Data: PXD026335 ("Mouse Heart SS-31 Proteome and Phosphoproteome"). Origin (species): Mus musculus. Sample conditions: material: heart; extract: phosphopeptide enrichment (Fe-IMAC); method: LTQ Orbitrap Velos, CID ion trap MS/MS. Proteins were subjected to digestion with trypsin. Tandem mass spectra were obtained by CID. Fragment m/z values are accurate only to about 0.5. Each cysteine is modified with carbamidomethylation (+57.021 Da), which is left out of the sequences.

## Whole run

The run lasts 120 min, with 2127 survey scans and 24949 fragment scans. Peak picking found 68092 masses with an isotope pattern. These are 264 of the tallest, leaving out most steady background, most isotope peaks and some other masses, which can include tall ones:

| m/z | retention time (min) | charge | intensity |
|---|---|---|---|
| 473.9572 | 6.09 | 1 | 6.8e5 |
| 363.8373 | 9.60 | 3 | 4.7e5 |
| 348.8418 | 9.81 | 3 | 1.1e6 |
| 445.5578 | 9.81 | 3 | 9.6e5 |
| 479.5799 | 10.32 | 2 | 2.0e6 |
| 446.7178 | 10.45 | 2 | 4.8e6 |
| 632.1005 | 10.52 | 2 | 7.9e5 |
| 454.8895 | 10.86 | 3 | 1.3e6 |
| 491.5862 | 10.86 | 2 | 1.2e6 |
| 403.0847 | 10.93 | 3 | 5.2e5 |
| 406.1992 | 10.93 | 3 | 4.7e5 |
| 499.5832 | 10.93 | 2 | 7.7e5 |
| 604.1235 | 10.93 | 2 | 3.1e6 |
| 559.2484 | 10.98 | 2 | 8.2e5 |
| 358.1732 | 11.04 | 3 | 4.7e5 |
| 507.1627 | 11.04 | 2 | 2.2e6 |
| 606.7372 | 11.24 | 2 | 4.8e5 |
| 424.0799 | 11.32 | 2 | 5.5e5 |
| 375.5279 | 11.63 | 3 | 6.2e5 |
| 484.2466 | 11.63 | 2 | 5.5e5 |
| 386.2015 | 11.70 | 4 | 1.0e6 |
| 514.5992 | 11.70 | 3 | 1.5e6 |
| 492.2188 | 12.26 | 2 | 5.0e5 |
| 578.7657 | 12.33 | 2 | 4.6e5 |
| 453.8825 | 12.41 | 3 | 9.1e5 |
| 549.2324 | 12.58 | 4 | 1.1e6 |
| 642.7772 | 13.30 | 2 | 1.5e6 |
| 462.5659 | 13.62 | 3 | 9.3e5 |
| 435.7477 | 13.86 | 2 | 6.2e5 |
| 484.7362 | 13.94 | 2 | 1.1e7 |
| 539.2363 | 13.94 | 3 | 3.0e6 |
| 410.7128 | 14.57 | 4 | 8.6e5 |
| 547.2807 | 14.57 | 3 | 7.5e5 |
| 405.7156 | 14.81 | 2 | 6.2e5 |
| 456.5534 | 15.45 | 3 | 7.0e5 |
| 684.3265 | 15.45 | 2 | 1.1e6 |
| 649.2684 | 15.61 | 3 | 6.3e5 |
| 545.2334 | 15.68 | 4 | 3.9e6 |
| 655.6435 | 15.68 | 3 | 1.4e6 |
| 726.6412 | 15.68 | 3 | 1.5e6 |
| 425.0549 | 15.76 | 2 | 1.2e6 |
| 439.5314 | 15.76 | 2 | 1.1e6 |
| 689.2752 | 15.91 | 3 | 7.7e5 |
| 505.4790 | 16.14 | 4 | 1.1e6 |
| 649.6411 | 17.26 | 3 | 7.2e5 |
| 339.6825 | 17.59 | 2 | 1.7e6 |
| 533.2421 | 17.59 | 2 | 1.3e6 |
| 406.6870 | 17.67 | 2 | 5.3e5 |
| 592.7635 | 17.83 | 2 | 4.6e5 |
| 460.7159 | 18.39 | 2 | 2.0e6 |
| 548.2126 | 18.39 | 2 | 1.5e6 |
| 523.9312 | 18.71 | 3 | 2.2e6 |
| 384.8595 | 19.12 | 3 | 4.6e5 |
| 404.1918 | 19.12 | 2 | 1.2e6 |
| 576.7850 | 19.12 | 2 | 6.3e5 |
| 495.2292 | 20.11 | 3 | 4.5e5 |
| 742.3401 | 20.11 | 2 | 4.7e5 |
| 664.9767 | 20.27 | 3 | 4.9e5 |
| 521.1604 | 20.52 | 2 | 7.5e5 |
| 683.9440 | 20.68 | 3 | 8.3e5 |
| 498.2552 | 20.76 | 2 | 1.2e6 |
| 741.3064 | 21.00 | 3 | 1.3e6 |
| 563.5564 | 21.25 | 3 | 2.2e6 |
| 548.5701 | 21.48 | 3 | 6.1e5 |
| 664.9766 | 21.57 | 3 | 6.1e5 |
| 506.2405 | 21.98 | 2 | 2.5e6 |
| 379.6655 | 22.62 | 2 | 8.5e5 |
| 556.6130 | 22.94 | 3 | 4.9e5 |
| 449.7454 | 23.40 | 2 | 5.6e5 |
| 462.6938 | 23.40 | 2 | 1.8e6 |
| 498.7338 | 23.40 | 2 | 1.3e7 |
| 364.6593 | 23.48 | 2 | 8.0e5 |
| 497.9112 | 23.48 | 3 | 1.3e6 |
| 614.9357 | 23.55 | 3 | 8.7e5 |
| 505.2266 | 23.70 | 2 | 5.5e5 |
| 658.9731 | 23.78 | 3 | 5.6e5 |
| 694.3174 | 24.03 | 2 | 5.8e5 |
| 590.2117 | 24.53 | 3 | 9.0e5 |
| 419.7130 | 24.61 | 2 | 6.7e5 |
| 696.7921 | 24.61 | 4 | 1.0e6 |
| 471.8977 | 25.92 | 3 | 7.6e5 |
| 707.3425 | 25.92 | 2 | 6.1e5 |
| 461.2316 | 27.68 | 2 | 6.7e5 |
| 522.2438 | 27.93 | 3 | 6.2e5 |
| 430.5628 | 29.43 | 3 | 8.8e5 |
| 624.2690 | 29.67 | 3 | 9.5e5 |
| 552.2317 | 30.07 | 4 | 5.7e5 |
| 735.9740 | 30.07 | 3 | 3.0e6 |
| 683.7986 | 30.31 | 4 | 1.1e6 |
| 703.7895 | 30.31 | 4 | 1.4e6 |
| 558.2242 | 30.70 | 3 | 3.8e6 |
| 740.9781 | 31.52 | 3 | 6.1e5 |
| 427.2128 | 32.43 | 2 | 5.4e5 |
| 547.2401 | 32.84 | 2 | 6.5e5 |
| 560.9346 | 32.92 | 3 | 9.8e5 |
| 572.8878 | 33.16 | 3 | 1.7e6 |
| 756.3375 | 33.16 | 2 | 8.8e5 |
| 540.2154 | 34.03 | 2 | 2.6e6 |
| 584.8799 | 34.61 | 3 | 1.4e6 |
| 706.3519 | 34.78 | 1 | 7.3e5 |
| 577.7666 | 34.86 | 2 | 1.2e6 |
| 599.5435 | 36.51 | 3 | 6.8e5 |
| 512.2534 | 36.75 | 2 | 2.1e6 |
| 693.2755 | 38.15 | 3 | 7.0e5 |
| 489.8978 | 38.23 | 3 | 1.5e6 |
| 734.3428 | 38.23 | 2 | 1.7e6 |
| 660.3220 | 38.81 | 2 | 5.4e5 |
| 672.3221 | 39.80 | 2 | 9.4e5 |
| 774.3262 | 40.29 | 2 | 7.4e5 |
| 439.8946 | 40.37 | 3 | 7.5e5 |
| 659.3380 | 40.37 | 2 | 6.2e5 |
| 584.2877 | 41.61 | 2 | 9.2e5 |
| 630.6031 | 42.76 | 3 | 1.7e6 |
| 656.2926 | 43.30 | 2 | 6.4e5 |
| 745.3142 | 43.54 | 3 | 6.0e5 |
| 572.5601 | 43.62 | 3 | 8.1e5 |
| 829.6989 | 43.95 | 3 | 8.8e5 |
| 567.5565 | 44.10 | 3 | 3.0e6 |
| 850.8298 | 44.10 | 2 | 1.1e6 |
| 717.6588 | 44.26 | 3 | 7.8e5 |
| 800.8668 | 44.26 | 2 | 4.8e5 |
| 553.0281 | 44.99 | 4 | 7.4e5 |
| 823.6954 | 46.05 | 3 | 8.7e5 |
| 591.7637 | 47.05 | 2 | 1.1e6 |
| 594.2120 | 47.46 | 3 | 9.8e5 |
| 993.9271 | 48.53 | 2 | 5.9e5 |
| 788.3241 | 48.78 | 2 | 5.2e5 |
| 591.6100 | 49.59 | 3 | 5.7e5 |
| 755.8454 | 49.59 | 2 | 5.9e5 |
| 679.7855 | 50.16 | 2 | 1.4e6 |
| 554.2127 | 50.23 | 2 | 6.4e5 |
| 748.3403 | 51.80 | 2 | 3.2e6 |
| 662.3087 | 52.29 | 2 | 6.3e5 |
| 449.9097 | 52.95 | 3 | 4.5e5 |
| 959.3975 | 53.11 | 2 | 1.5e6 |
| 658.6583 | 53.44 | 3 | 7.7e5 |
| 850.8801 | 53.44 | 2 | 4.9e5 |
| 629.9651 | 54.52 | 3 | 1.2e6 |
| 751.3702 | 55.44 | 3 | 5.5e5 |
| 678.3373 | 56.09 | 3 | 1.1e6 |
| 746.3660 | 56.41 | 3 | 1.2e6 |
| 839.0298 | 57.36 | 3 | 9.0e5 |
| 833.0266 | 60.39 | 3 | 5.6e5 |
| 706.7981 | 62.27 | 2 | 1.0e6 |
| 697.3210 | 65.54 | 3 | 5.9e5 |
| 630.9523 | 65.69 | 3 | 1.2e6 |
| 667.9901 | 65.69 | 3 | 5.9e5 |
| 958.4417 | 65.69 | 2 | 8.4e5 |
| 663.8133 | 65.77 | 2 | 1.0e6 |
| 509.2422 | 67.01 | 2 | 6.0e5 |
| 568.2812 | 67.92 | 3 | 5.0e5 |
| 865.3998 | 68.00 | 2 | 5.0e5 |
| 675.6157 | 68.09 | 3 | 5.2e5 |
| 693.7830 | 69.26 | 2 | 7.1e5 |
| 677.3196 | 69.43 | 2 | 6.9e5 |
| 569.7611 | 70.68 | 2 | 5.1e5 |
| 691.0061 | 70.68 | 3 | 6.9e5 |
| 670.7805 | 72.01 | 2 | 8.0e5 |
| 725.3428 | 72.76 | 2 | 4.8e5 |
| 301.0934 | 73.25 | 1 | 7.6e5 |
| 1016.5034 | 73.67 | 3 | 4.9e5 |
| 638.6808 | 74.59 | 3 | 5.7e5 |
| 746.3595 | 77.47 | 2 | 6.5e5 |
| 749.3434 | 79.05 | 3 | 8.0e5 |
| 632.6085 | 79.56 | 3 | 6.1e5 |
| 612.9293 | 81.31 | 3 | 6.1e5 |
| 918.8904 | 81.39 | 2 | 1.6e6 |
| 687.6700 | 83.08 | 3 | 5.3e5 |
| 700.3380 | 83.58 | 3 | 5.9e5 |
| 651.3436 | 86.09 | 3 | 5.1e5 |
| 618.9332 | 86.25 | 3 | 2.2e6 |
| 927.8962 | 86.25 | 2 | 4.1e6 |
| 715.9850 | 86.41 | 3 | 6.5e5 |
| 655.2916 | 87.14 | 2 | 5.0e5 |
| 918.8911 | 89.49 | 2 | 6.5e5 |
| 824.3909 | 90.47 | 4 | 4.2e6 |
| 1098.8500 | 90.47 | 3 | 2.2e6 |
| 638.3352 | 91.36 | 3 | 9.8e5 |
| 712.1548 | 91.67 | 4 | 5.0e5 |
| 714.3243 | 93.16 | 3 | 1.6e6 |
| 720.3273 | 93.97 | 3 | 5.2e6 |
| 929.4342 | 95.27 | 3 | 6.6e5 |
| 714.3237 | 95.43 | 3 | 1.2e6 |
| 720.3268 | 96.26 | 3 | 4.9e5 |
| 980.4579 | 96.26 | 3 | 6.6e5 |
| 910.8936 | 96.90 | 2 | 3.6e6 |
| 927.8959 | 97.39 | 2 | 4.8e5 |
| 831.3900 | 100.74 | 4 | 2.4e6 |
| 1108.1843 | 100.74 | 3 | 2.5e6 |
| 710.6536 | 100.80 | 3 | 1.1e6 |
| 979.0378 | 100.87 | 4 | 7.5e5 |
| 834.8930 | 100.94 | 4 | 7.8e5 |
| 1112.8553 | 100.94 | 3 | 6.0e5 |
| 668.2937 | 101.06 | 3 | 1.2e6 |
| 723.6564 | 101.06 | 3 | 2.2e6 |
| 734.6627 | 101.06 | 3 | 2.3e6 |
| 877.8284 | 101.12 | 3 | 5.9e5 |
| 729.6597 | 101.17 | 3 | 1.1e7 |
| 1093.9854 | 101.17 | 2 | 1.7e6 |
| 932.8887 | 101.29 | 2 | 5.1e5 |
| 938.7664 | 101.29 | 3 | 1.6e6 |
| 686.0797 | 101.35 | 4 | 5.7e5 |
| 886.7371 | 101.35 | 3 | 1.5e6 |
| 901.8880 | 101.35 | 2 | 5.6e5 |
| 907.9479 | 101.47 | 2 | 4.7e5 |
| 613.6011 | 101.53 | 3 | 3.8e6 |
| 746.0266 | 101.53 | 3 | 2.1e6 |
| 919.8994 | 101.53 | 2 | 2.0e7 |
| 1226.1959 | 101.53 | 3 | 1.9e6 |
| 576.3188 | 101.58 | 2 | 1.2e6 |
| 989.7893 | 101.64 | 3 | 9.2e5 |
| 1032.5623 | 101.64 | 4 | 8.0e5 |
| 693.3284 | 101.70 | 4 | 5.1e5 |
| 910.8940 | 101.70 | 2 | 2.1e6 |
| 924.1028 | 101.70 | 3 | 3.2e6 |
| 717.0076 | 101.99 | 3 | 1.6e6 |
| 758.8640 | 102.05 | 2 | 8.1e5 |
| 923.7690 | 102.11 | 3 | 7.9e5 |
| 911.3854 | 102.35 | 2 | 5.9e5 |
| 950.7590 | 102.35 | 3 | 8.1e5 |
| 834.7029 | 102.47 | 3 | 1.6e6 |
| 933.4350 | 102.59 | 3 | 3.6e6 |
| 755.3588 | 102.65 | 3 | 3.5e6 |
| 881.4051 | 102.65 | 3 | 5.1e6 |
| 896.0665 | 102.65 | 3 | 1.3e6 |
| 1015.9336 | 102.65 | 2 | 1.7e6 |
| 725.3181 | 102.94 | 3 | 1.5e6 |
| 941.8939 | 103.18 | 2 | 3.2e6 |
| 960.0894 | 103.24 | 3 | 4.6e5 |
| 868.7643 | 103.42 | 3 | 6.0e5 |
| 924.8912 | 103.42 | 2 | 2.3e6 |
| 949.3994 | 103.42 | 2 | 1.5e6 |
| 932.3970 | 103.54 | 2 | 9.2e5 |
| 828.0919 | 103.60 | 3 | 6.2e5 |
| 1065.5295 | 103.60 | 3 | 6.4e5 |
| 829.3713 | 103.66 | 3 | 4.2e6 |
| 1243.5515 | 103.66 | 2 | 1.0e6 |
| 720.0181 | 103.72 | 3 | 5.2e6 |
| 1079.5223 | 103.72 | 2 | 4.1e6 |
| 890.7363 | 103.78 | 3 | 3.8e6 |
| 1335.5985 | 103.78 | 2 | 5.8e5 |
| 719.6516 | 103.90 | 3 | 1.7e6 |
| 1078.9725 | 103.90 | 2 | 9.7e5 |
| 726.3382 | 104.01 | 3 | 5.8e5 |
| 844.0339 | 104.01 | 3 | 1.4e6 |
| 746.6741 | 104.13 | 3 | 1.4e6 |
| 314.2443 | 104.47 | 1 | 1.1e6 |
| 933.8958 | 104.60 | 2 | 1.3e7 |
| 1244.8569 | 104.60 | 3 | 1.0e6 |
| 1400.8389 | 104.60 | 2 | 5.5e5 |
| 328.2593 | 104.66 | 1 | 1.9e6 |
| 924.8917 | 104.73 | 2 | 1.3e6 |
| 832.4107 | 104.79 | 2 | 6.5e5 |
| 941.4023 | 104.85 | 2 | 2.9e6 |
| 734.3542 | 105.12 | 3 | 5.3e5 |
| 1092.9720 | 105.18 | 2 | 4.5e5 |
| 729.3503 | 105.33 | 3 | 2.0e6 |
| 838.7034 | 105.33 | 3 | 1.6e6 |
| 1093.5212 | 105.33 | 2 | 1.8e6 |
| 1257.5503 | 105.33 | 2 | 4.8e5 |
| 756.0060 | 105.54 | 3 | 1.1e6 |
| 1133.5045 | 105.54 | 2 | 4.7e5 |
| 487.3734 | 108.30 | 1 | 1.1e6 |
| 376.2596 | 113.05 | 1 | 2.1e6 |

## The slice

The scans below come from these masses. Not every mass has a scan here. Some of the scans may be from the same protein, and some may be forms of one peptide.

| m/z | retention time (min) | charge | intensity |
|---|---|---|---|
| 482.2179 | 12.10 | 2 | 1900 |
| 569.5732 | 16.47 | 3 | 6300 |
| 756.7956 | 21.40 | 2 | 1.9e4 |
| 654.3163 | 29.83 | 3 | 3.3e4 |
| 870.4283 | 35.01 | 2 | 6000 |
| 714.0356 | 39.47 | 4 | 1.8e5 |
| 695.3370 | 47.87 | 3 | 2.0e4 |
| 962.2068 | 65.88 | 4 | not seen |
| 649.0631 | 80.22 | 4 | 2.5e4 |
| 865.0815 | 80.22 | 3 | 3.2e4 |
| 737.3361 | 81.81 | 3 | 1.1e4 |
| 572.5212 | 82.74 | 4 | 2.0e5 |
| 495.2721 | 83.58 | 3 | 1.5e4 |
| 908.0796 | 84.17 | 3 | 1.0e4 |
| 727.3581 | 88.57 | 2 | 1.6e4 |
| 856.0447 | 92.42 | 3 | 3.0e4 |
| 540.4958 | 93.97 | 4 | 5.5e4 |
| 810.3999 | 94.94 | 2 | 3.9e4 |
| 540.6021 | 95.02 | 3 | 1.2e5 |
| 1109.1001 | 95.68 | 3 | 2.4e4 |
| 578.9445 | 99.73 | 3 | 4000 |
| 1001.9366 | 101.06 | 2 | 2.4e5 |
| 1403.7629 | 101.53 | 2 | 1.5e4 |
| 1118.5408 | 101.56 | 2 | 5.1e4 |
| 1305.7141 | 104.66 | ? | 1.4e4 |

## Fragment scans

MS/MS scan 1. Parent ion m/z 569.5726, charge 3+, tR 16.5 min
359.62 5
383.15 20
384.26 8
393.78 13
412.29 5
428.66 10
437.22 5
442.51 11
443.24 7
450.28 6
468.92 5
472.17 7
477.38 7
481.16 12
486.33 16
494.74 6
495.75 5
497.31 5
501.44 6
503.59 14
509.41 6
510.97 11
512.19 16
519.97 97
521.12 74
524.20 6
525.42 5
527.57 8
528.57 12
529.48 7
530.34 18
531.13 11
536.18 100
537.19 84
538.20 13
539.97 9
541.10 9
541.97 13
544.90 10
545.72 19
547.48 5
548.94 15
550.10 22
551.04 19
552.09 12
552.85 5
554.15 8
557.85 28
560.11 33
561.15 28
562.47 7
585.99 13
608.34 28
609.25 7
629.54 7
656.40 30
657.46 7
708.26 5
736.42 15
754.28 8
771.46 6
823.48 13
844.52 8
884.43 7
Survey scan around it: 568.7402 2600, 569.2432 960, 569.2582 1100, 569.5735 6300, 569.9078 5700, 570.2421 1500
Assignments:
393.78  b7-H3PO4²⁺
412.29  y8²⁺
437.22  b8-H3PO4²⁺
450.28  y4
468.92  y9²⁺
486.33  b8²⁺
501.44  b9-H3PO4²⁺
548.94  y10²⁺
585.99  b10²⁺
608.34  y6
609.25  y6+i
629.54  b11²⁺
736.42  y7
754.28  b6-NH3
823.48  y8
884.43  b7
Top hit: ARS[+79.9663]SECLSQASESSK (55%); else ARSS[+79.9663]ECLSQASESSK (45%)
The peaks do not settle the modification site.

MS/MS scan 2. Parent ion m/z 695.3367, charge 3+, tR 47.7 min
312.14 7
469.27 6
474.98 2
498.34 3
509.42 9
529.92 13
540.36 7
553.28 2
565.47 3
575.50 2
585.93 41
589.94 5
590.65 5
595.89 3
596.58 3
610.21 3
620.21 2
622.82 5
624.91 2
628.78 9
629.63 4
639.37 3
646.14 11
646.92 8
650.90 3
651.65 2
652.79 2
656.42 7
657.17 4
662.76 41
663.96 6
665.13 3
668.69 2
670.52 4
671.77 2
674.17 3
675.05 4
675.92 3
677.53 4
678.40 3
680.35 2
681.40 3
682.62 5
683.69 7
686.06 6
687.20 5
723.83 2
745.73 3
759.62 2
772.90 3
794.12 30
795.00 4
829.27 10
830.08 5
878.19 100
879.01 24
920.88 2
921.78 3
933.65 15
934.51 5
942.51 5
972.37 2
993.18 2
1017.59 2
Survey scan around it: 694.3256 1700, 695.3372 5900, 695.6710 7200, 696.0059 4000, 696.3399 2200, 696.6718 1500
Assignments:
469.27  y5
498.34  b5
529.92  y15³⁺
540.36  y6
585.93  y17³⁺
628.78  y18³⁺
639.37  y7
662.76  prec-H3PO4³⁺
759.62  b15-H3PO4²⁺
794.12  y15²⁺
829.27  y16²⁺ or y17-H3PO4²⁺
878.19  y17²⁺
933.65  y18-H2O²⁺
Top hit: VTEPAPPEKAES[+79.9663]EVAPGAPK (99%)

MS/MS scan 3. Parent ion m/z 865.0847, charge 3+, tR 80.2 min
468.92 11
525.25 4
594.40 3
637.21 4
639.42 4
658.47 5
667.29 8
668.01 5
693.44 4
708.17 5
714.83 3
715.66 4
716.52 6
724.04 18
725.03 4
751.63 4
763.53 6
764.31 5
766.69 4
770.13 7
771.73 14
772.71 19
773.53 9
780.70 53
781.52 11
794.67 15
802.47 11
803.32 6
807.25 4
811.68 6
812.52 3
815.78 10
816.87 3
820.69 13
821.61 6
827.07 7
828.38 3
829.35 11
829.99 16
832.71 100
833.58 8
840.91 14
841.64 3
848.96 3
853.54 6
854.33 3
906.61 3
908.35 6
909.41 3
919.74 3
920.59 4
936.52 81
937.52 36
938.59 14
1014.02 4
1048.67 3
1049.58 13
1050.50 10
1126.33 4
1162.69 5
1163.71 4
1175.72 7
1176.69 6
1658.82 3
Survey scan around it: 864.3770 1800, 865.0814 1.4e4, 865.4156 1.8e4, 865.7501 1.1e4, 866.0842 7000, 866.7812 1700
Assignments:
468.92  y8²⁺ or y12³⁺
525.25  y9²⁺
639.42  y5
667.29  b13-H3PO4²⁺
716.52  b13²⁺
724.04  b14-H3PO4²⁺
772.71  b14²⁺
780.70  b15-H3PO4²⁺
794.67  y14²⁺
802.47  y21³⁺
829.35  b15²⁺ or b16-H3PO4²⁺
832.71  prec-H3PO4³⁺
906.61  y16²⁺
908.35  b9-H3PO4
909.41  b9-H3PO4+i
936.52  y8
937.52  y8+i
1049.58  y9
1050.50  y9+i
1162.69  y10
1163.71  y10+i
Top hit: TSHQQEAGS[+79.9663]PSLQLLPSIEEHPK (60%); else TS[+79.9663]HQQEAGSPSLQLLPSIEEHPK (15%); else T[+79.9663]SHQQEAGSPSLQLLPSIEEHPK (10%); else none of these (15%)
The peaks do not settle the modification site.

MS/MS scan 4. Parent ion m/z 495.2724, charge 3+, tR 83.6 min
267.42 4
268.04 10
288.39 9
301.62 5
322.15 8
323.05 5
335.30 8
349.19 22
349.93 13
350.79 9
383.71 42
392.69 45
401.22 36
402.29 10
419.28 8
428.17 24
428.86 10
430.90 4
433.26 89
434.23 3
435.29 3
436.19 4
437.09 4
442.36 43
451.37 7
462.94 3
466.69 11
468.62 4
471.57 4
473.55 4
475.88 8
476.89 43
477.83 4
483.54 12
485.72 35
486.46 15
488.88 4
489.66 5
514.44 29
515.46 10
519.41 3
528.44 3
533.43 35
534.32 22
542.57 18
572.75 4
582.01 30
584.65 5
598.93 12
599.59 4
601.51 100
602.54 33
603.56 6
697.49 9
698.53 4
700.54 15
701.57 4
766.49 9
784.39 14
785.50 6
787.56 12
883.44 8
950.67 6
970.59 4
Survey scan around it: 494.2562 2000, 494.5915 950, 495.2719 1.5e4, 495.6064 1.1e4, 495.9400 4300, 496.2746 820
Assignments:
288.39  y2
401.22  y3
402.29  y3+i
437.09  b9-H3PO4²⁺
442.36  b8²⁺
466.69  y12³⁺
476.89  b9-H2O²⁺
485.72  b9²⁺
514.44  y4
515.46  y4+i
533.43  b10-H2O²⁺
542.57  b10²⁺
598.93  b11²⁺
601.51  y5
602.54  y5+i
883.44  b8
970.59  b9
Top hit: STKARTS[+79.9663]ASIILR (40%); else S[+79.9663]TKARTSASIILR (20%); else ST[+79.9663]KARTSASIILR (10%); else STKART[+79.9663]SASIILR (10%); else none of these (20%)
The peaks do not settle the modification site.

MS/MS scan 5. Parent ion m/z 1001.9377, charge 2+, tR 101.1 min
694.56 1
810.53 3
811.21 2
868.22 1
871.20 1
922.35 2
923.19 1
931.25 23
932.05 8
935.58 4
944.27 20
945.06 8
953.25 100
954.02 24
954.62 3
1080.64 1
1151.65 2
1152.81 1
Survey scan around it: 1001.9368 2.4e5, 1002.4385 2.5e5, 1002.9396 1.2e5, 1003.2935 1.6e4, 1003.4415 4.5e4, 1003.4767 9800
Assignments:
810.53  y15²⁺
922.35  y8
953.25  prec-H3PO4²⁺
Top hit: TS[+79.9663]DSHEDAGTLDFSSLLK (55%); else T[+79.9663]SDSHEDAGTLDFSSLLK (20%); else TSDS[+79.9663]HEDAGTLDFSSLLK (10%)
The peaks do not settle the modification site.

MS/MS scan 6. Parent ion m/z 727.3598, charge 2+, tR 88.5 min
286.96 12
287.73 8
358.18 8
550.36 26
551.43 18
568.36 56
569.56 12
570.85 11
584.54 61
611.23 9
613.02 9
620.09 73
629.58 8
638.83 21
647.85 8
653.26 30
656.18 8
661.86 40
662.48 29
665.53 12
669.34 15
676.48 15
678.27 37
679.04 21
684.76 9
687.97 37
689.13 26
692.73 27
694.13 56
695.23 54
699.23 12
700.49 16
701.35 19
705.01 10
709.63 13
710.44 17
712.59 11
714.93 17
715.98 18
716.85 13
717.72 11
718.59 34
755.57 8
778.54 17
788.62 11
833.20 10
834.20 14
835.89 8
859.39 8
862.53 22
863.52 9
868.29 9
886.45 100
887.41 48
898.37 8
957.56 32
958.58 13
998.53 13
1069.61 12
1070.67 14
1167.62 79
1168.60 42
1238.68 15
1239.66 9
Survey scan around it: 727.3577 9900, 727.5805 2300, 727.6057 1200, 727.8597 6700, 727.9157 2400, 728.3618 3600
Assignments:
286.96  b3
358.18  y3
550.36  b6-H2O
568.36  b6
569.56  b6+i
584.54  y10²⁺
613.02  b12-H3PO4²⁺
620.09  y11²⁺
661.86  b12²⁺
665.53  b7
676.48  y5
678.27  prec-H3PO4²⁺
718.59  prec-H2O²⁺
778.54  b8
788.62  y7-H3PO4
859.39  y8-H3PO4
886.45  y7
887.41  y7+i
898.37  b9-NH3
957.56  y8
958.58  y8+i
998.53  b10-H3PO4
1069.61  y10-H3PO4
1070.67  y9
1167.62  y10
1168.60  y10+i
1238.68  y11
1239.66  y11+i
Top hit: SQAPLAPIHT[+79.9663]PEL (99%)

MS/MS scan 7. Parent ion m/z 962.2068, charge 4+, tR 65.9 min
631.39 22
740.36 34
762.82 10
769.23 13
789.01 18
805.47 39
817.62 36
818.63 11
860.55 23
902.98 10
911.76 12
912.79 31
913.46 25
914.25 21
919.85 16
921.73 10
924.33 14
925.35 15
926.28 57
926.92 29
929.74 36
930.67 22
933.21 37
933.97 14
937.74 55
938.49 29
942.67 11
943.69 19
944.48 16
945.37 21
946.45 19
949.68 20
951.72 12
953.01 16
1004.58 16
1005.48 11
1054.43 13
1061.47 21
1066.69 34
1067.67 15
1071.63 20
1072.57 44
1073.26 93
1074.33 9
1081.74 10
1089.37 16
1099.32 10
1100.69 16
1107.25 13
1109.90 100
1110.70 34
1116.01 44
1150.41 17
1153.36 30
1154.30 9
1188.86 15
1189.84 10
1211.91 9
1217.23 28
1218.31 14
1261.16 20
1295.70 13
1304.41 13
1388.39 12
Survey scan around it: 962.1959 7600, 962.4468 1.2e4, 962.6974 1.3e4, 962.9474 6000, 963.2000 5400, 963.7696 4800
Assignments:
631.39  b6
740.36  y22³⁺ or y14²⁺
789.01  y15²⁺
817.62  y16²⁺
937.74  prec-H3PO4⁴⁺
942.67  y9
1004.58  y20²⁺
1054.43  b10-NH3
1071.63  b10
1072.57  y33³⁺
1107.25  b23²⁺
1109.90  y22²⁺
1153.36  y23²⁺
1188.86  y24²⁺
1217.23  y25²⁺
1304.41  y27²⁺
1388.39  y29²⁺
Top hit: ANSTQEPSQQPASSGASPLSASEGPES[+79.9663]PGSSRPSVAGLR (50%); else none of these (50%)

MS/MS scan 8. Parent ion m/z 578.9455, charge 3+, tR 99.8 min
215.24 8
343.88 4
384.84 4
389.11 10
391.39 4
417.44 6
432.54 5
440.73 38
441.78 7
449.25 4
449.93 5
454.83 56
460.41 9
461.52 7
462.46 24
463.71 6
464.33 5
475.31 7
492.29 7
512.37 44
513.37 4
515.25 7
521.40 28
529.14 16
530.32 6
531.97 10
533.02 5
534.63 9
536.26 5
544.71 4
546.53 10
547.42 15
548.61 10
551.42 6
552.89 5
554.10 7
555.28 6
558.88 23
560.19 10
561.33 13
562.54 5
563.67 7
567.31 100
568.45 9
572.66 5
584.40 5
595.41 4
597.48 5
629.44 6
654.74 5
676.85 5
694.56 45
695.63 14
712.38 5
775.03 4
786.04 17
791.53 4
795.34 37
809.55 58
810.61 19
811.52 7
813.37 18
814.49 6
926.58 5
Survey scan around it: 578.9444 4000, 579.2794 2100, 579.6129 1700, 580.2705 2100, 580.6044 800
Assignments:
454.83  b9-H2O²⁺
460.41  y4
512.37  y9²⁺
521.40  b10²⁺
531.97  y10-H2O²⁺
547.42  y5
584.40  b5
694.56  y6
695.63  y6+i
712.38  b7
786.04  b15-H2O²⁺
791.53  y7-H2O
795.34  b15²⁺ or b8-H2O
809.55  y7
813.37  b8
814.49  b8+i
926.58  b9
Top hit: DSHEDAGTLDFSSLLK (99%)

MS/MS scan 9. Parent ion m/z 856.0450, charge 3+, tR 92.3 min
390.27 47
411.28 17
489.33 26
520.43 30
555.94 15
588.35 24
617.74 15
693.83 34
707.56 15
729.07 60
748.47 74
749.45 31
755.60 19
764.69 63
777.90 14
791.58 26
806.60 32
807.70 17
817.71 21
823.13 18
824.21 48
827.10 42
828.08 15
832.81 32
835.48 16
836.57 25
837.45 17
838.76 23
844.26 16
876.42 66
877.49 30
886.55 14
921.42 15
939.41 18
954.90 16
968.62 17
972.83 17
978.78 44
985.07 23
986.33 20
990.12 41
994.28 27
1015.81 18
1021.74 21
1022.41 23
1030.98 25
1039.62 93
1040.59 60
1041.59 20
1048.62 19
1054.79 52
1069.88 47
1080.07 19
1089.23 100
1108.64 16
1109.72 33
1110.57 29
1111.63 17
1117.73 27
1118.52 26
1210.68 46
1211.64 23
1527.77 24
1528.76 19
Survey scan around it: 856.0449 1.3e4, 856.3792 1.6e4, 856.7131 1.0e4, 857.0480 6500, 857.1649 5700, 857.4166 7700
Assignments:
390.27  y4
411.28  b4-H2O
489.33  y5
520.43  y9²⁺
555.94  y10²⁺
588.35  y6
729.07  b13²⁺
748.47  y7
749.45  y7+i
755.60  b14-H2O²⁺
764.69  b14²⁺
876.42  y8
877.49  y8+i
990.12  b17²⁺
1039.62  y9 or b18²⁺
1069.88  y19²⁺
1080.07  b19-H2O²⁺
1089.23  b19²⁺
1108.64  b20-H2O²⁺
1110.57  y10
1111.63  y10+i
1117.73  b20²⁺
1210.68  b22²⁺
1527.77  b14
1528.76  b14+i
Top hit: TLTISQCS[+79.9663]LADDAAYQCVVGGEK (65%); else TLTIS[+79.9663]QCSLADDAAYQCVVGGEK (15%); else none of these (20%)
The peaks do not settle the modification site.

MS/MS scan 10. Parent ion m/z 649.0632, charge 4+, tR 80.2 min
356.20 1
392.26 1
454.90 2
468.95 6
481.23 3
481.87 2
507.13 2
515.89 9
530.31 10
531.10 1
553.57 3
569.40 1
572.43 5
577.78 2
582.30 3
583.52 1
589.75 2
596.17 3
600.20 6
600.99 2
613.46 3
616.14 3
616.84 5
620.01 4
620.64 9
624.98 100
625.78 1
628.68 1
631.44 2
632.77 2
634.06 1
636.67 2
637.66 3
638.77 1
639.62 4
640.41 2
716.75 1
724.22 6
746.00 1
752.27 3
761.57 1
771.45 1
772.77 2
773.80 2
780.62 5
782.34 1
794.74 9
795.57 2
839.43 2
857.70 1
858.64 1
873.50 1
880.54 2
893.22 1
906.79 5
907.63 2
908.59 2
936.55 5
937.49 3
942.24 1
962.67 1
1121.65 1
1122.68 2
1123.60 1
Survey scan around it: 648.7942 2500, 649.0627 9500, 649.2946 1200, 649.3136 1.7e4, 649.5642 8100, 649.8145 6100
Assignments:
530.31  y14³⁺
582.30  b5
624.98  prec-H3PO4⁴⁺
752.27  y6
780.62  b15-H3PO4²⁺
794.74  y14²⁺
906.79  y16²⁺
936.55  y8
937.49  y8+i
Top hit: TSHQQEAGS[+79.9663]PSLQLLPSIEEHPK (95%)

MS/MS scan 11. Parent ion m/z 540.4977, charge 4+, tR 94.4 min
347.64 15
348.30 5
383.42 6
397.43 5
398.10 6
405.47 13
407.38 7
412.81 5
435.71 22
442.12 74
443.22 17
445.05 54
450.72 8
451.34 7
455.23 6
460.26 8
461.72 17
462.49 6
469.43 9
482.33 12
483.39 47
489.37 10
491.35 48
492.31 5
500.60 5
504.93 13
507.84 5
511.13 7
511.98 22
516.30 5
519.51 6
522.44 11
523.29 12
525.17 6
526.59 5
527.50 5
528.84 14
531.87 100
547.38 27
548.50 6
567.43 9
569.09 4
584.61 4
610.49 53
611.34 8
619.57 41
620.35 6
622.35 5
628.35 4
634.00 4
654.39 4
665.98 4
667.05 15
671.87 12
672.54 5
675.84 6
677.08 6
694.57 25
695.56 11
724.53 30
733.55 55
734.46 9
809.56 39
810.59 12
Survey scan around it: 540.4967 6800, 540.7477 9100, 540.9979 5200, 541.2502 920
Assignments:
405.47  y7²⁺
460.26  y4
491.35  b9-H3PO4²⁺
504.93  b8²⁺
523.29  b4-NH3
547.38  y5
548.50  y5+i
567.43  b15³⁺ or y11-H2O²⁺
610.49  b11-H2O²⁺
619.57  b11²⁺
667.05  b12-H2O²⁺
671.87  b18³⁺
694.57  y6
695.56  y6+i
724.53  b13-H2O²⁺
733.55  b13²⁺
809.56  y7
Top hit: RTS[+79.9663]DSHEDAGTLDFSSLLK (45%); else RTSDS[+79.9663]HEDAGTLDFSSLLK (35%); else RT[+79.9663]SDSHEDAGTLDFSSLLK (15%)
The peaks do not settle the modification site.

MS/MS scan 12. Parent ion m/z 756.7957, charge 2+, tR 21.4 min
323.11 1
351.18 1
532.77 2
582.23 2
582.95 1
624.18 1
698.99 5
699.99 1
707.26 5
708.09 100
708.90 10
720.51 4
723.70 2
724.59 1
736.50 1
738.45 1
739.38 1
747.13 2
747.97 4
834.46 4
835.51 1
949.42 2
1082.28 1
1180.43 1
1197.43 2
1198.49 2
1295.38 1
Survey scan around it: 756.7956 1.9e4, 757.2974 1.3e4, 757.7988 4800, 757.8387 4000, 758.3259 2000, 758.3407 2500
Assignments:
351.18  b4-H3PO4
708.09  prec-H3PO4²⁺
747.13  y6
834.46  y7
835.51  y7+i
1082.28  b10-H3PO4
1180.43  b10
1197.43  b11-H3PO4
1198.49  b11-H3PO4+i
1295.38  b11
Top hit: [-17.0265]-QAS[+79.9663]VDDSREEDKA (99%)

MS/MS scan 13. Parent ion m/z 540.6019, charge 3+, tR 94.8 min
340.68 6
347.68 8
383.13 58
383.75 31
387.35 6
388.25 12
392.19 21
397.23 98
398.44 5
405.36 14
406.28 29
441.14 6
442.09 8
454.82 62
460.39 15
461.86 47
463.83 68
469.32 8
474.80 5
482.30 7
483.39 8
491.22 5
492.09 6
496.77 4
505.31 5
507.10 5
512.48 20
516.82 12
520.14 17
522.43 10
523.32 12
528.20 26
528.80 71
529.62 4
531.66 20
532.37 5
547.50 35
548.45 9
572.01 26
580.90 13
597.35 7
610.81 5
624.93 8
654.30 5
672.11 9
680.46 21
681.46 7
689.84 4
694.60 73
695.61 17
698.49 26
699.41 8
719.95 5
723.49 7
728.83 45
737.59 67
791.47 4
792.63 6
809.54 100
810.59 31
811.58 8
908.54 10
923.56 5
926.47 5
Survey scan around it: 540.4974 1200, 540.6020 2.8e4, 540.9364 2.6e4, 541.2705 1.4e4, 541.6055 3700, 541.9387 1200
Compared with scan 8, this peptide measures about 115.03 Da lighter. Recurring here: that scan's y4, y5, y6, y7 and y9²⁺. Moved by the same mass, divided by the ion's charge: scan 8's b5 to 469.32 (b4 here), b7 to 597.35 (b6 here), b10²⁺ to 463.83 (b9²⁺ here).
Assignments:
405.36  y7²⁺
406.28  b8²⁺
460.39  y4
461.86  y8²⁺
463.83  b9²⁺
469.32  b4
512.48  y9²⁺
547.50  y5
548.45  y5+i
572.01  b11-H2O²⁺
580.90  b11²⁺
597.35  b6
672.11  b13-H2O²⁺
694.60  y6
695.61  y6+i
698.49  b7 or y13²⁺
737.59  b14²⁺
809.54  y7
810.59  y7+i
908.54  b9-H2O
926.47  b9
Top hit: SHEDAGTLDFSSLLK (99%)

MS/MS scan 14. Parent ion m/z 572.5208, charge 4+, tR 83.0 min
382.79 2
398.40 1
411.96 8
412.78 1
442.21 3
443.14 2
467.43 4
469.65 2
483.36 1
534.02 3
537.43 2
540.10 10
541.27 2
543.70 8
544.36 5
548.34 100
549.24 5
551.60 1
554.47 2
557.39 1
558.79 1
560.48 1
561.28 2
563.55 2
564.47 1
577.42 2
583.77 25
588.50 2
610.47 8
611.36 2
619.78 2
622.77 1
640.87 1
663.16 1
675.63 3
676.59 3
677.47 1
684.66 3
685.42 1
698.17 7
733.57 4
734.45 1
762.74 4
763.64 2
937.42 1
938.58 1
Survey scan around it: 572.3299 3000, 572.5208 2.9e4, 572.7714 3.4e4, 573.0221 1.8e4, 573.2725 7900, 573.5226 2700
Assignments:
411.96  y7²⁺
442.21  b4-H2O
540.10  b9²⁺
548.34  prec-H3PO4⁴⁺
588.50  y5
684.66  b13-H3PO4²⁺
698.17  y13²⁺
733.57  b13²⁺
762.74  y14²⁺
Top hit: RTSDS[+79.9663]HEDAGTLDFSSLLKK (45%); else RTS[+79.9663]DSHEDAGTLDFSSLLKK (35%); else RT[+79.9663]SDSHEDAGTLDFSSLLKK (15%)
The peaks do not settle the modification site.

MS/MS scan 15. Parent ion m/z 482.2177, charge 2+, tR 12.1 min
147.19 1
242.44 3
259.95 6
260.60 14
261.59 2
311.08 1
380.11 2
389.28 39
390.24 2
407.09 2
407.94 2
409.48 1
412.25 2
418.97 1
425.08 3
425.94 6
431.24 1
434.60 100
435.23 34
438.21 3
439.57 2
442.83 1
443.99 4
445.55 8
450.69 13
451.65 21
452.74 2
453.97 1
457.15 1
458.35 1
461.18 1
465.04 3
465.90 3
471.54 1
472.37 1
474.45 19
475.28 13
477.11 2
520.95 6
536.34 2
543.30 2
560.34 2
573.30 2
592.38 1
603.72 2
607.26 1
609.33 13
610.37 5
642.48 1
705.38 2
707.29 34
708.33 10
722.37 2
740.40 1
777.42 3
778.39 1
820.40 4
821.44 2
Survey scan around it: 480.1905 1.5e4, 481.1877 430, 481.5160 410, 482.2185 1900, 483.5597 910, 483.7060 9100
Assignments: none made
Top hit: unidentified

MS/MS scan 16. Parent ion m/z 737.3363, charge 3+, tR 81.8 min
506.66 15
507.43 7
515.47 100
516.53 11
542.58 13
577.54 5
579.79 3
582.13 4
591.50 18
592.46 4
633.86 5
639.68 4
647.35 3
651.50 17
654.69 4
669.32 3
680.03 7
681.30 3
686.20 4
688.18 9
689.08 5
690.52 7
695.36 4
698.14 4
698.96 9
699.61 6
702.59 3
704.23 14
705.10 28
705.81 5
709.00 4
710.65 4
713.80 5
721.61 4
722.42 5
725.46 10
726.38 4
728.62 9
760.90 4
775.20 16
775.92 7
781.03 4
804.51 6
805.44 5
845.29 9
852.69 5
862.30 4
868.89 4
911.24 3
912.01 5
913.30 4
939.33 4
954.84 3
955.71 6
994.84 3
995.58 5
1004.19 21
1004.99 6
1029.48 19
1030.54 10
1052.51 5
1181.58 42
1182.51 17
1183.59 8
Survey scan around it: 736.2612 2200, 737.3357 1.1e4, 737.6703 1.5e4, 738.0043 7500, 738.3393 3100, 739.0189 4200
Assignments:
515.47  y9²⁺
542.58  b10-H3PO4²⁺
591.50  b10²⁺
680.03  y12²⁺
690.52  y6
704.23  b12²⁺
705.10  prec-H3PO4³⁺
760.90  b13²⁺
804.51  y7
939.33  b8
1004.19  b17²⁺
1029.48  y9
1030.54  y9+i
1052.51  b9
1181.58  b10
1182.51  b10+i
Top hit: AFSES[+79.9663]HISLEPQNTQAWGK (65%); else AFSESHIS[+79.9663]LEPQNTQAWGK (25%); else AFS[+79.9663]ESHISLEPQNTQAWGK (10%)
The peaks do not settle the modification site.

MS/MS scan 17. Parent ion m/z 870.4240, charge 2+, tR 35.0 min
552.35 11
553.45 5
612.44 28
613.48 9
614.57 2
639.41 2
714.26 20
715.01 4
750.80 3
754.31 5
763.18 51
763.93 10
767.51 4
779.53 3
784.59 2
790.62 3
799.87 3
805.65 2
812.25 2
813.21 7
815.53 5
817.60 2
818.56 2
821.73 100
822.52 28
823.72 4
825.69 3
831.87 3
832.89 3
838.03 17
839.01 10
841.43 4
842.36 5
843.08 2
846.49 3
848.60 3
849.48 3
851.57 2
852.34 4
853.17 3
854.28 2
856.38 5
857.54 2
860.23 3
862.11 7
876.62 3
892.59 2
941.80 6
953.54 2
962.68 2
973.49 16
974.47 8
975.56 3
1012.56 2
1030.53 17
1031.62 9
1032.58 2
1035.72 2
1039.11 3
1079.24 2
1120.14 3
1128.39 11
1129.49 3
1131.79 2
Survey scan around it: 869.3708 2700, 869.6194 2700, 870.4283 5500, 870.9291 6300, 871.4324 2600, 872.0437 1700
Assignments:
612.44  y6
613.48  y6+i
639.41  b6
714.26  y14-H3PO4²⁺ or y13²⁺
763.18  y14²⁺
767.51  b7
779.53  y7
821.73  prec-H3PO4²⁺
846.49  b8-H2O
973.49  y9
974.47  y9+i
1030.53  b10-H3PO4
1031.62  b10-H3PO4+i
1128.39  b10
1129.49  b10+i
1131.79  y11-H3PO4
Top hit: TNPPTQKPPS[+79.9663]PPVSGR (80%); else none of these (20%)

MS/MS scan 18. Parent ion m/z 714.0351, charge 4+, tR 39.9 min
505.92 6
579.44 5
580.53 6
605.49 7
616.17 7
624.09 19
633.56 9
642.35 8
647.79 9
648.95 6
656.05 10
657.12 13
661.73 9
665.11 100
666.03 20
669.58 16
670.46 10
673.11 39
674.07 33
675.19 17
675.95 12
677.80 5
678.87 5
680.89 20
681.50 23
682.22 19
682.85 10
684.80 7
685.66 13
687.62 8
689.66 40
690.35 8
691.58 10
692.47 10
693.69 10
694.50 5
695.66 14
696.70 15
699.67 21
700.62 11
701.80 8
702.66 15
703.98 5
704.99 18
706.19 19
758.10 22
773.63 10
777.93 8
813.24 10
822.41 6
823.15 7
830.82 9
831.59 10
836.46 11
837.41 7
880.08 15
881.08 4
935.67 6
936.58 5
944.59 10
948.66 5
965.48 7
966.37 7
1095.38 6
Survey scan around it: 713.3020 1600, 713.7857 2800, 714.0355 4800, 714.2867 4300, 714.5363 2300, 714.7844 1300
Assignments: none made
Top hit: no confident match

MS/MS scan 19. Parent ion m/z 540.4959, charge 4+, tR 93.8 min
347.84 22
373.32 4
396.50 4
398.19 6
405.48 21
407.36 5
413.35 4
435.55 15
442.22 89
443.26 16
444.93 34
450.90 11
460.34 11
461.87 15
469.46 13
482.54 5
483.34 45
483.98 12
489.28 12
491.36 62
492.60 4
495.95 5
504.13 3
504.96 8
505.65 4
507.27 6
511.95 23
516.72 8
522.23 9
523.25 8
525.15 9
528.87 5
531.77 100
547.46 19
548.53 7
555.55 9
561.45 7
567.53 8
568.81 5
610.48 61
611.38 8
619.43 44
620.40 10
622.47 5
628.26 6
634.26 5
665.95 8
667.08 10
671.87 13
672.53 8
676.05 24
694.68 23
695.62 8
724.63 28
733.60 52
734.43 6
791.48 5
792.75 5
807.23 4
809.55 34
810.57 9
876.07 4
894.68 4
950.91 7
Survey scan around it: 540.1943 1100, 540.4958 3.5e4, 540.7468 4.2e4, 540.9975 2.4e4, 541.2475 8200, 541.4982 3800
Assignments:
347.84  y6²⁺
373.32  y3
398.19  b7-H3PO4²⁺
405.48  y7²⁺
442.22  b4-H3PO4
443.26  b4-H3PO4+i
460.34  y4
461.87  y8²⁺
491.36  b9-H3PO4²⁺
504.96  b8²⁺
522.23  b4-H2O
547.46  y5
548.53  y5+i
568.81  b10²⁺
610.48  b11-H2O²⁺
619.43  b11²⁺
667.08  b12-H2O²⁺
671.87  b18³⁺
676.05  b12²⁺
694.68  y6
695.62  y6+i
733.60  b13²⁺
791.48  y7-H2O
809.55  y7
Top hit: RTS[+79.9663]DSHEDAGTLDFSSLLK (45%); else RTSDS[+79.9663]HEDAGTLDFSSLLK (30%); else RT[+79.9663]SDSHEDAGTLDFSSLLK (20%)
The peaks do not settle the modification site.

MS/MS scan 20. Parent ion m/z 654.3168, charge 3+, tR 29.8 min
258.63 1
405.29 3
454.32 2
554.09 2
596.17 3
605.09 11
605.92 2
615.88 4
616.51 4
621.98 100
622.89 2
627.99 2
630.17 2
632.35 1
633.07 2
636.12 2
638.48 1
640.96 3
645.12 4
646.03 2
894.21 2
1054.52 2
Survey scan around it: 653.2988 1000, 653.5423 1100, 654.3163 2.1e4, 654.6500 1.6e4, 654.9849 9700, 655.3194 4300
Assignments:
405.29  y7-H3PO4²⁺
621.98  prec-H3PO4³⁺
1054.52  b10
Top hit: RADLNQGIGEPQS[+79.9663]PSRR (75%); else RADLNQGIGEPQSPS[+79.9663]RR (15%)
The peaks do not settle the modification site.

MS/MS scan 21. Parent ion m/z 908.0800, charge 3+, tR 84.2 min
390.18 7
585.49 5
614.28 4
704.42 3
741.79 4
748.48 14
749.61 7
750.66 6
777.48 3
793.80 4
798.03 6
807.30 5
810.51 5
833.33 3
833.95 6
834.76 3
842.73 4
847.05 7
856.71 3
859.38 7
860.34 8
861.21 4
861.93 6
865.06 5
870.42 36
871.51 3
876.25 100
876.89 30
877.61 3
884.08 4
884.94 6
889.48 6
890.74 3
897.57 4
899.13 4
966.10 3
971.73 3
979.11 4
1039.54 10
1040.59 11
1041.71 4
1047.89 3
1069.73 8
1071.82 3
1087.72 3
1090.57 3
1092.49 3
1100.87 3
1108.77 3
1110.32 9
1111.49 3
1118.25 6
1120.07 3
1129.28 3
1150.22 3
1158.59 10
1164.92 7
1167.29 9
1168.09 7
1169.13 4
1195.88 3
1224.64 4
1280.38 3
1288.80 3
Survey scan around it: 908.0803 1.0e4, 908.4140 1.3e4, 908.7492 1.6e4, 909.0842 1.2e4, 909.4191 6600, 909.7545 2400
Assignments:
390.18  y4
585.49  b5
748.48  y7
749.61  y7+i
876.89  y8
1039.54  y9
1040.59  b8
1041.71  b8+i
1069.73  y19²⁺
1110.32  y10 or b9-NH3
1167.29  b20²⁺
1288.80  b23²⁺
Top hit: RTLTIS[+79.9663]QCSLADDAAYQCVVGGEK (50%); else RTLTISQCS[+79.9663]LADDAAYQCVVGGEK (30%); else RTLT[+79.9663]ISQCSLADDAAYQCVVGGEK (5%); else none of these (15%)
The peaks do not settle the modification site.

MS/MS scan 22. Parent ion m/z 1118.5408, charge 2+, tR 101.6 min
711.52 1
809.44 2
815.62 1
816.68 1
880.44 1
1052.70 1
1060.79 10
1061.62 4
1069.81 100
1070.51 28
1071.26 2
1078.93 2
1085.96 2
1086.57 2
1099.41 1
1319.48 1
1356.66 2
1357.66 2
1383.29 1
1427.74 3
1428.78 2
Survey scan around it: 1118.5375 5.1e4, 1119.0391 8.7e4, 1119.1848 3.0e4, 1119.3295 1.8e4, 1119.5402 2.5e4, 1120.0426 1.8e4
Assignments:
711.52  b6-H3PO4
809.44  b6
880.44  b7
1069.81  prec-H3PO4²⁺
1356.66  y11
1357.66  y11+i
1427.74  y12
1428.78  y12+i
Top hit: RDS[+79.9663]KLEAPAEEDVWEILR (60%); else none of these (40%)

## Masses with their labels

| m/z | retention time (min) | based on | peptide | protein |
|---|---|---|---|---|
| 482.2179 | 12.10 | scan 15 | not assigned | - |
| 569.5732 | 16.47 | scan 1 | ARS[+79.9663]SECLSQASESSK (site uncertain) | Shroom4 |
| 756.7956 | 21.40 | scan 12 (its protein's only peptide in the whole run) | [-17.0265]-QAS[+79.9663]VDDSREEDKA | Ssh3 (rests on one peptide) |
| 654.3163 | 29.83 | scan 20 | RADLNQGIGEPQS[+79.9663]PSRR (site uncertain) | Efhd2 |
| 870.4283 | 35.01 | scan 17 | TNPPTQKPPS[+79.9663]PPVSGR (uncertain) | Abi1, if the peptide is right |
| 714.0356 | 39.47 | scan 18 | not assigned | - |
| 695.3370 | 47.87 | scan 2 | VTEPAPPEKAES[+79.9663]EVAPGAPK | Mybpc3 |
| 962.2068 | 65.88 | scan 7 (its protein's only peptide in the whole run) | ANSTQEPSQQPASSGASPLSASEGPES[+79.9663]PGSSRPSVAGLR (uncertain) | Pdlim5, if the peptide is right (rests on one peptide) |
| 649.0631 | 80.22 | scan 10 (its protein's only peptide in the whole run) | TSHQQEAGS[+79.9663]PSLQLLPSIEEHPK | Mybphl (rests on one peptide) |
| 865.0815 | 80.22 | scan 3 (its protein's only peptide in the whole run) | TSHQQEAGS[+79.9663]PSLQLLPSIEEHPK (site uncertain) | Mybphl (rests on one peptide) |
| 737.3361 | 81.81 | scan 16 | AFSES[+79.9663]HISLEPQNTQAWGK (site uncertain) | Shroom4 |
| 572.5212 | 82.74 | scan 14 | RTSDS[+79.9663]HEDAGTLDFSSLLKK (site uncertain) | Mybpc3 |
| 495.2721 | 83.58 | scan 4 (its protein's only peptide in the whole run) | STKARTS[+79.9663]ASIILR (site uncertain) | Tcp-1 (rests on one peptide) |
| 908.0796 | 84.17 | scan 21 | RTLTIS[+79.9663]QCSLADDAAYQCVVGGEK (site uncertain) | Mybpc3 |
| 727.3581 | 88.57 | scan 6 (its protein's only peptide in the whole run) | SQAPLAPIHT[+79.9663]PEL | Popdc2 (rests on one peptide) |
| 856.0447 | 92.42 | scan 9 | TLTISQCS[+79.9663]LADDAAYQCVVGGEK (uncertain) | Mybpc3, if the peptide is right |
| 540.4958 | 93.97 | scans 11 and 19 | RTS[+79.9663]DSHEDAGTLDFSSLLK (site uncertain) | Mybpc3 |
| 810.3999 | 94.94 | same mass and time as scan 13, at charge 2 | SHEDAGTLDFSSLLK | Mybpc3 |
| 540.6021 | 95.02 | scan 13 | SHEDAGTLDFSSLLK | Mybpc3 |
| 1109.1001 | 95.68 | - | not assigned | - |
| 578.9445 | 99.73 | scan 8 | DSHEDAGTLDFSSLLK | Mybpc3 |
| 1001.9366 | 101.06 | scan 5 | TS[+79.9663]DSHEDAGTLDFSSLLK (site uncertain) | Mybpc3 |
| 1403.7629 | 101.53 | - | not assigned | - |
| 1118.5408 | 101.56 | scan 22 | RDS[+79.9663]KLEAPAEEDVWEILR (uncertain) | Mybpc3, if the peptide is right |
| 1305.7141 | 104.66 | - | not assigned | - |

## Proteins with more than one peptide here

- Scans 1 and 16: 2 peptides of Protein Shroom4 (Shroom4, Q1W617). These scans cover residues 655-669 and 1048-1066 of its 1475 residues.
- Scans 2, 5, 8, 11, 13, 14, 19 and 21: 7 peptides of Myosin-binding protein C, cardiac-type (Mybpc3, Q3UIK0). These scans cover residues 102-121, 288-307 and 423-446 of its 1278 residues. Scans 9 and 22 may belong here too.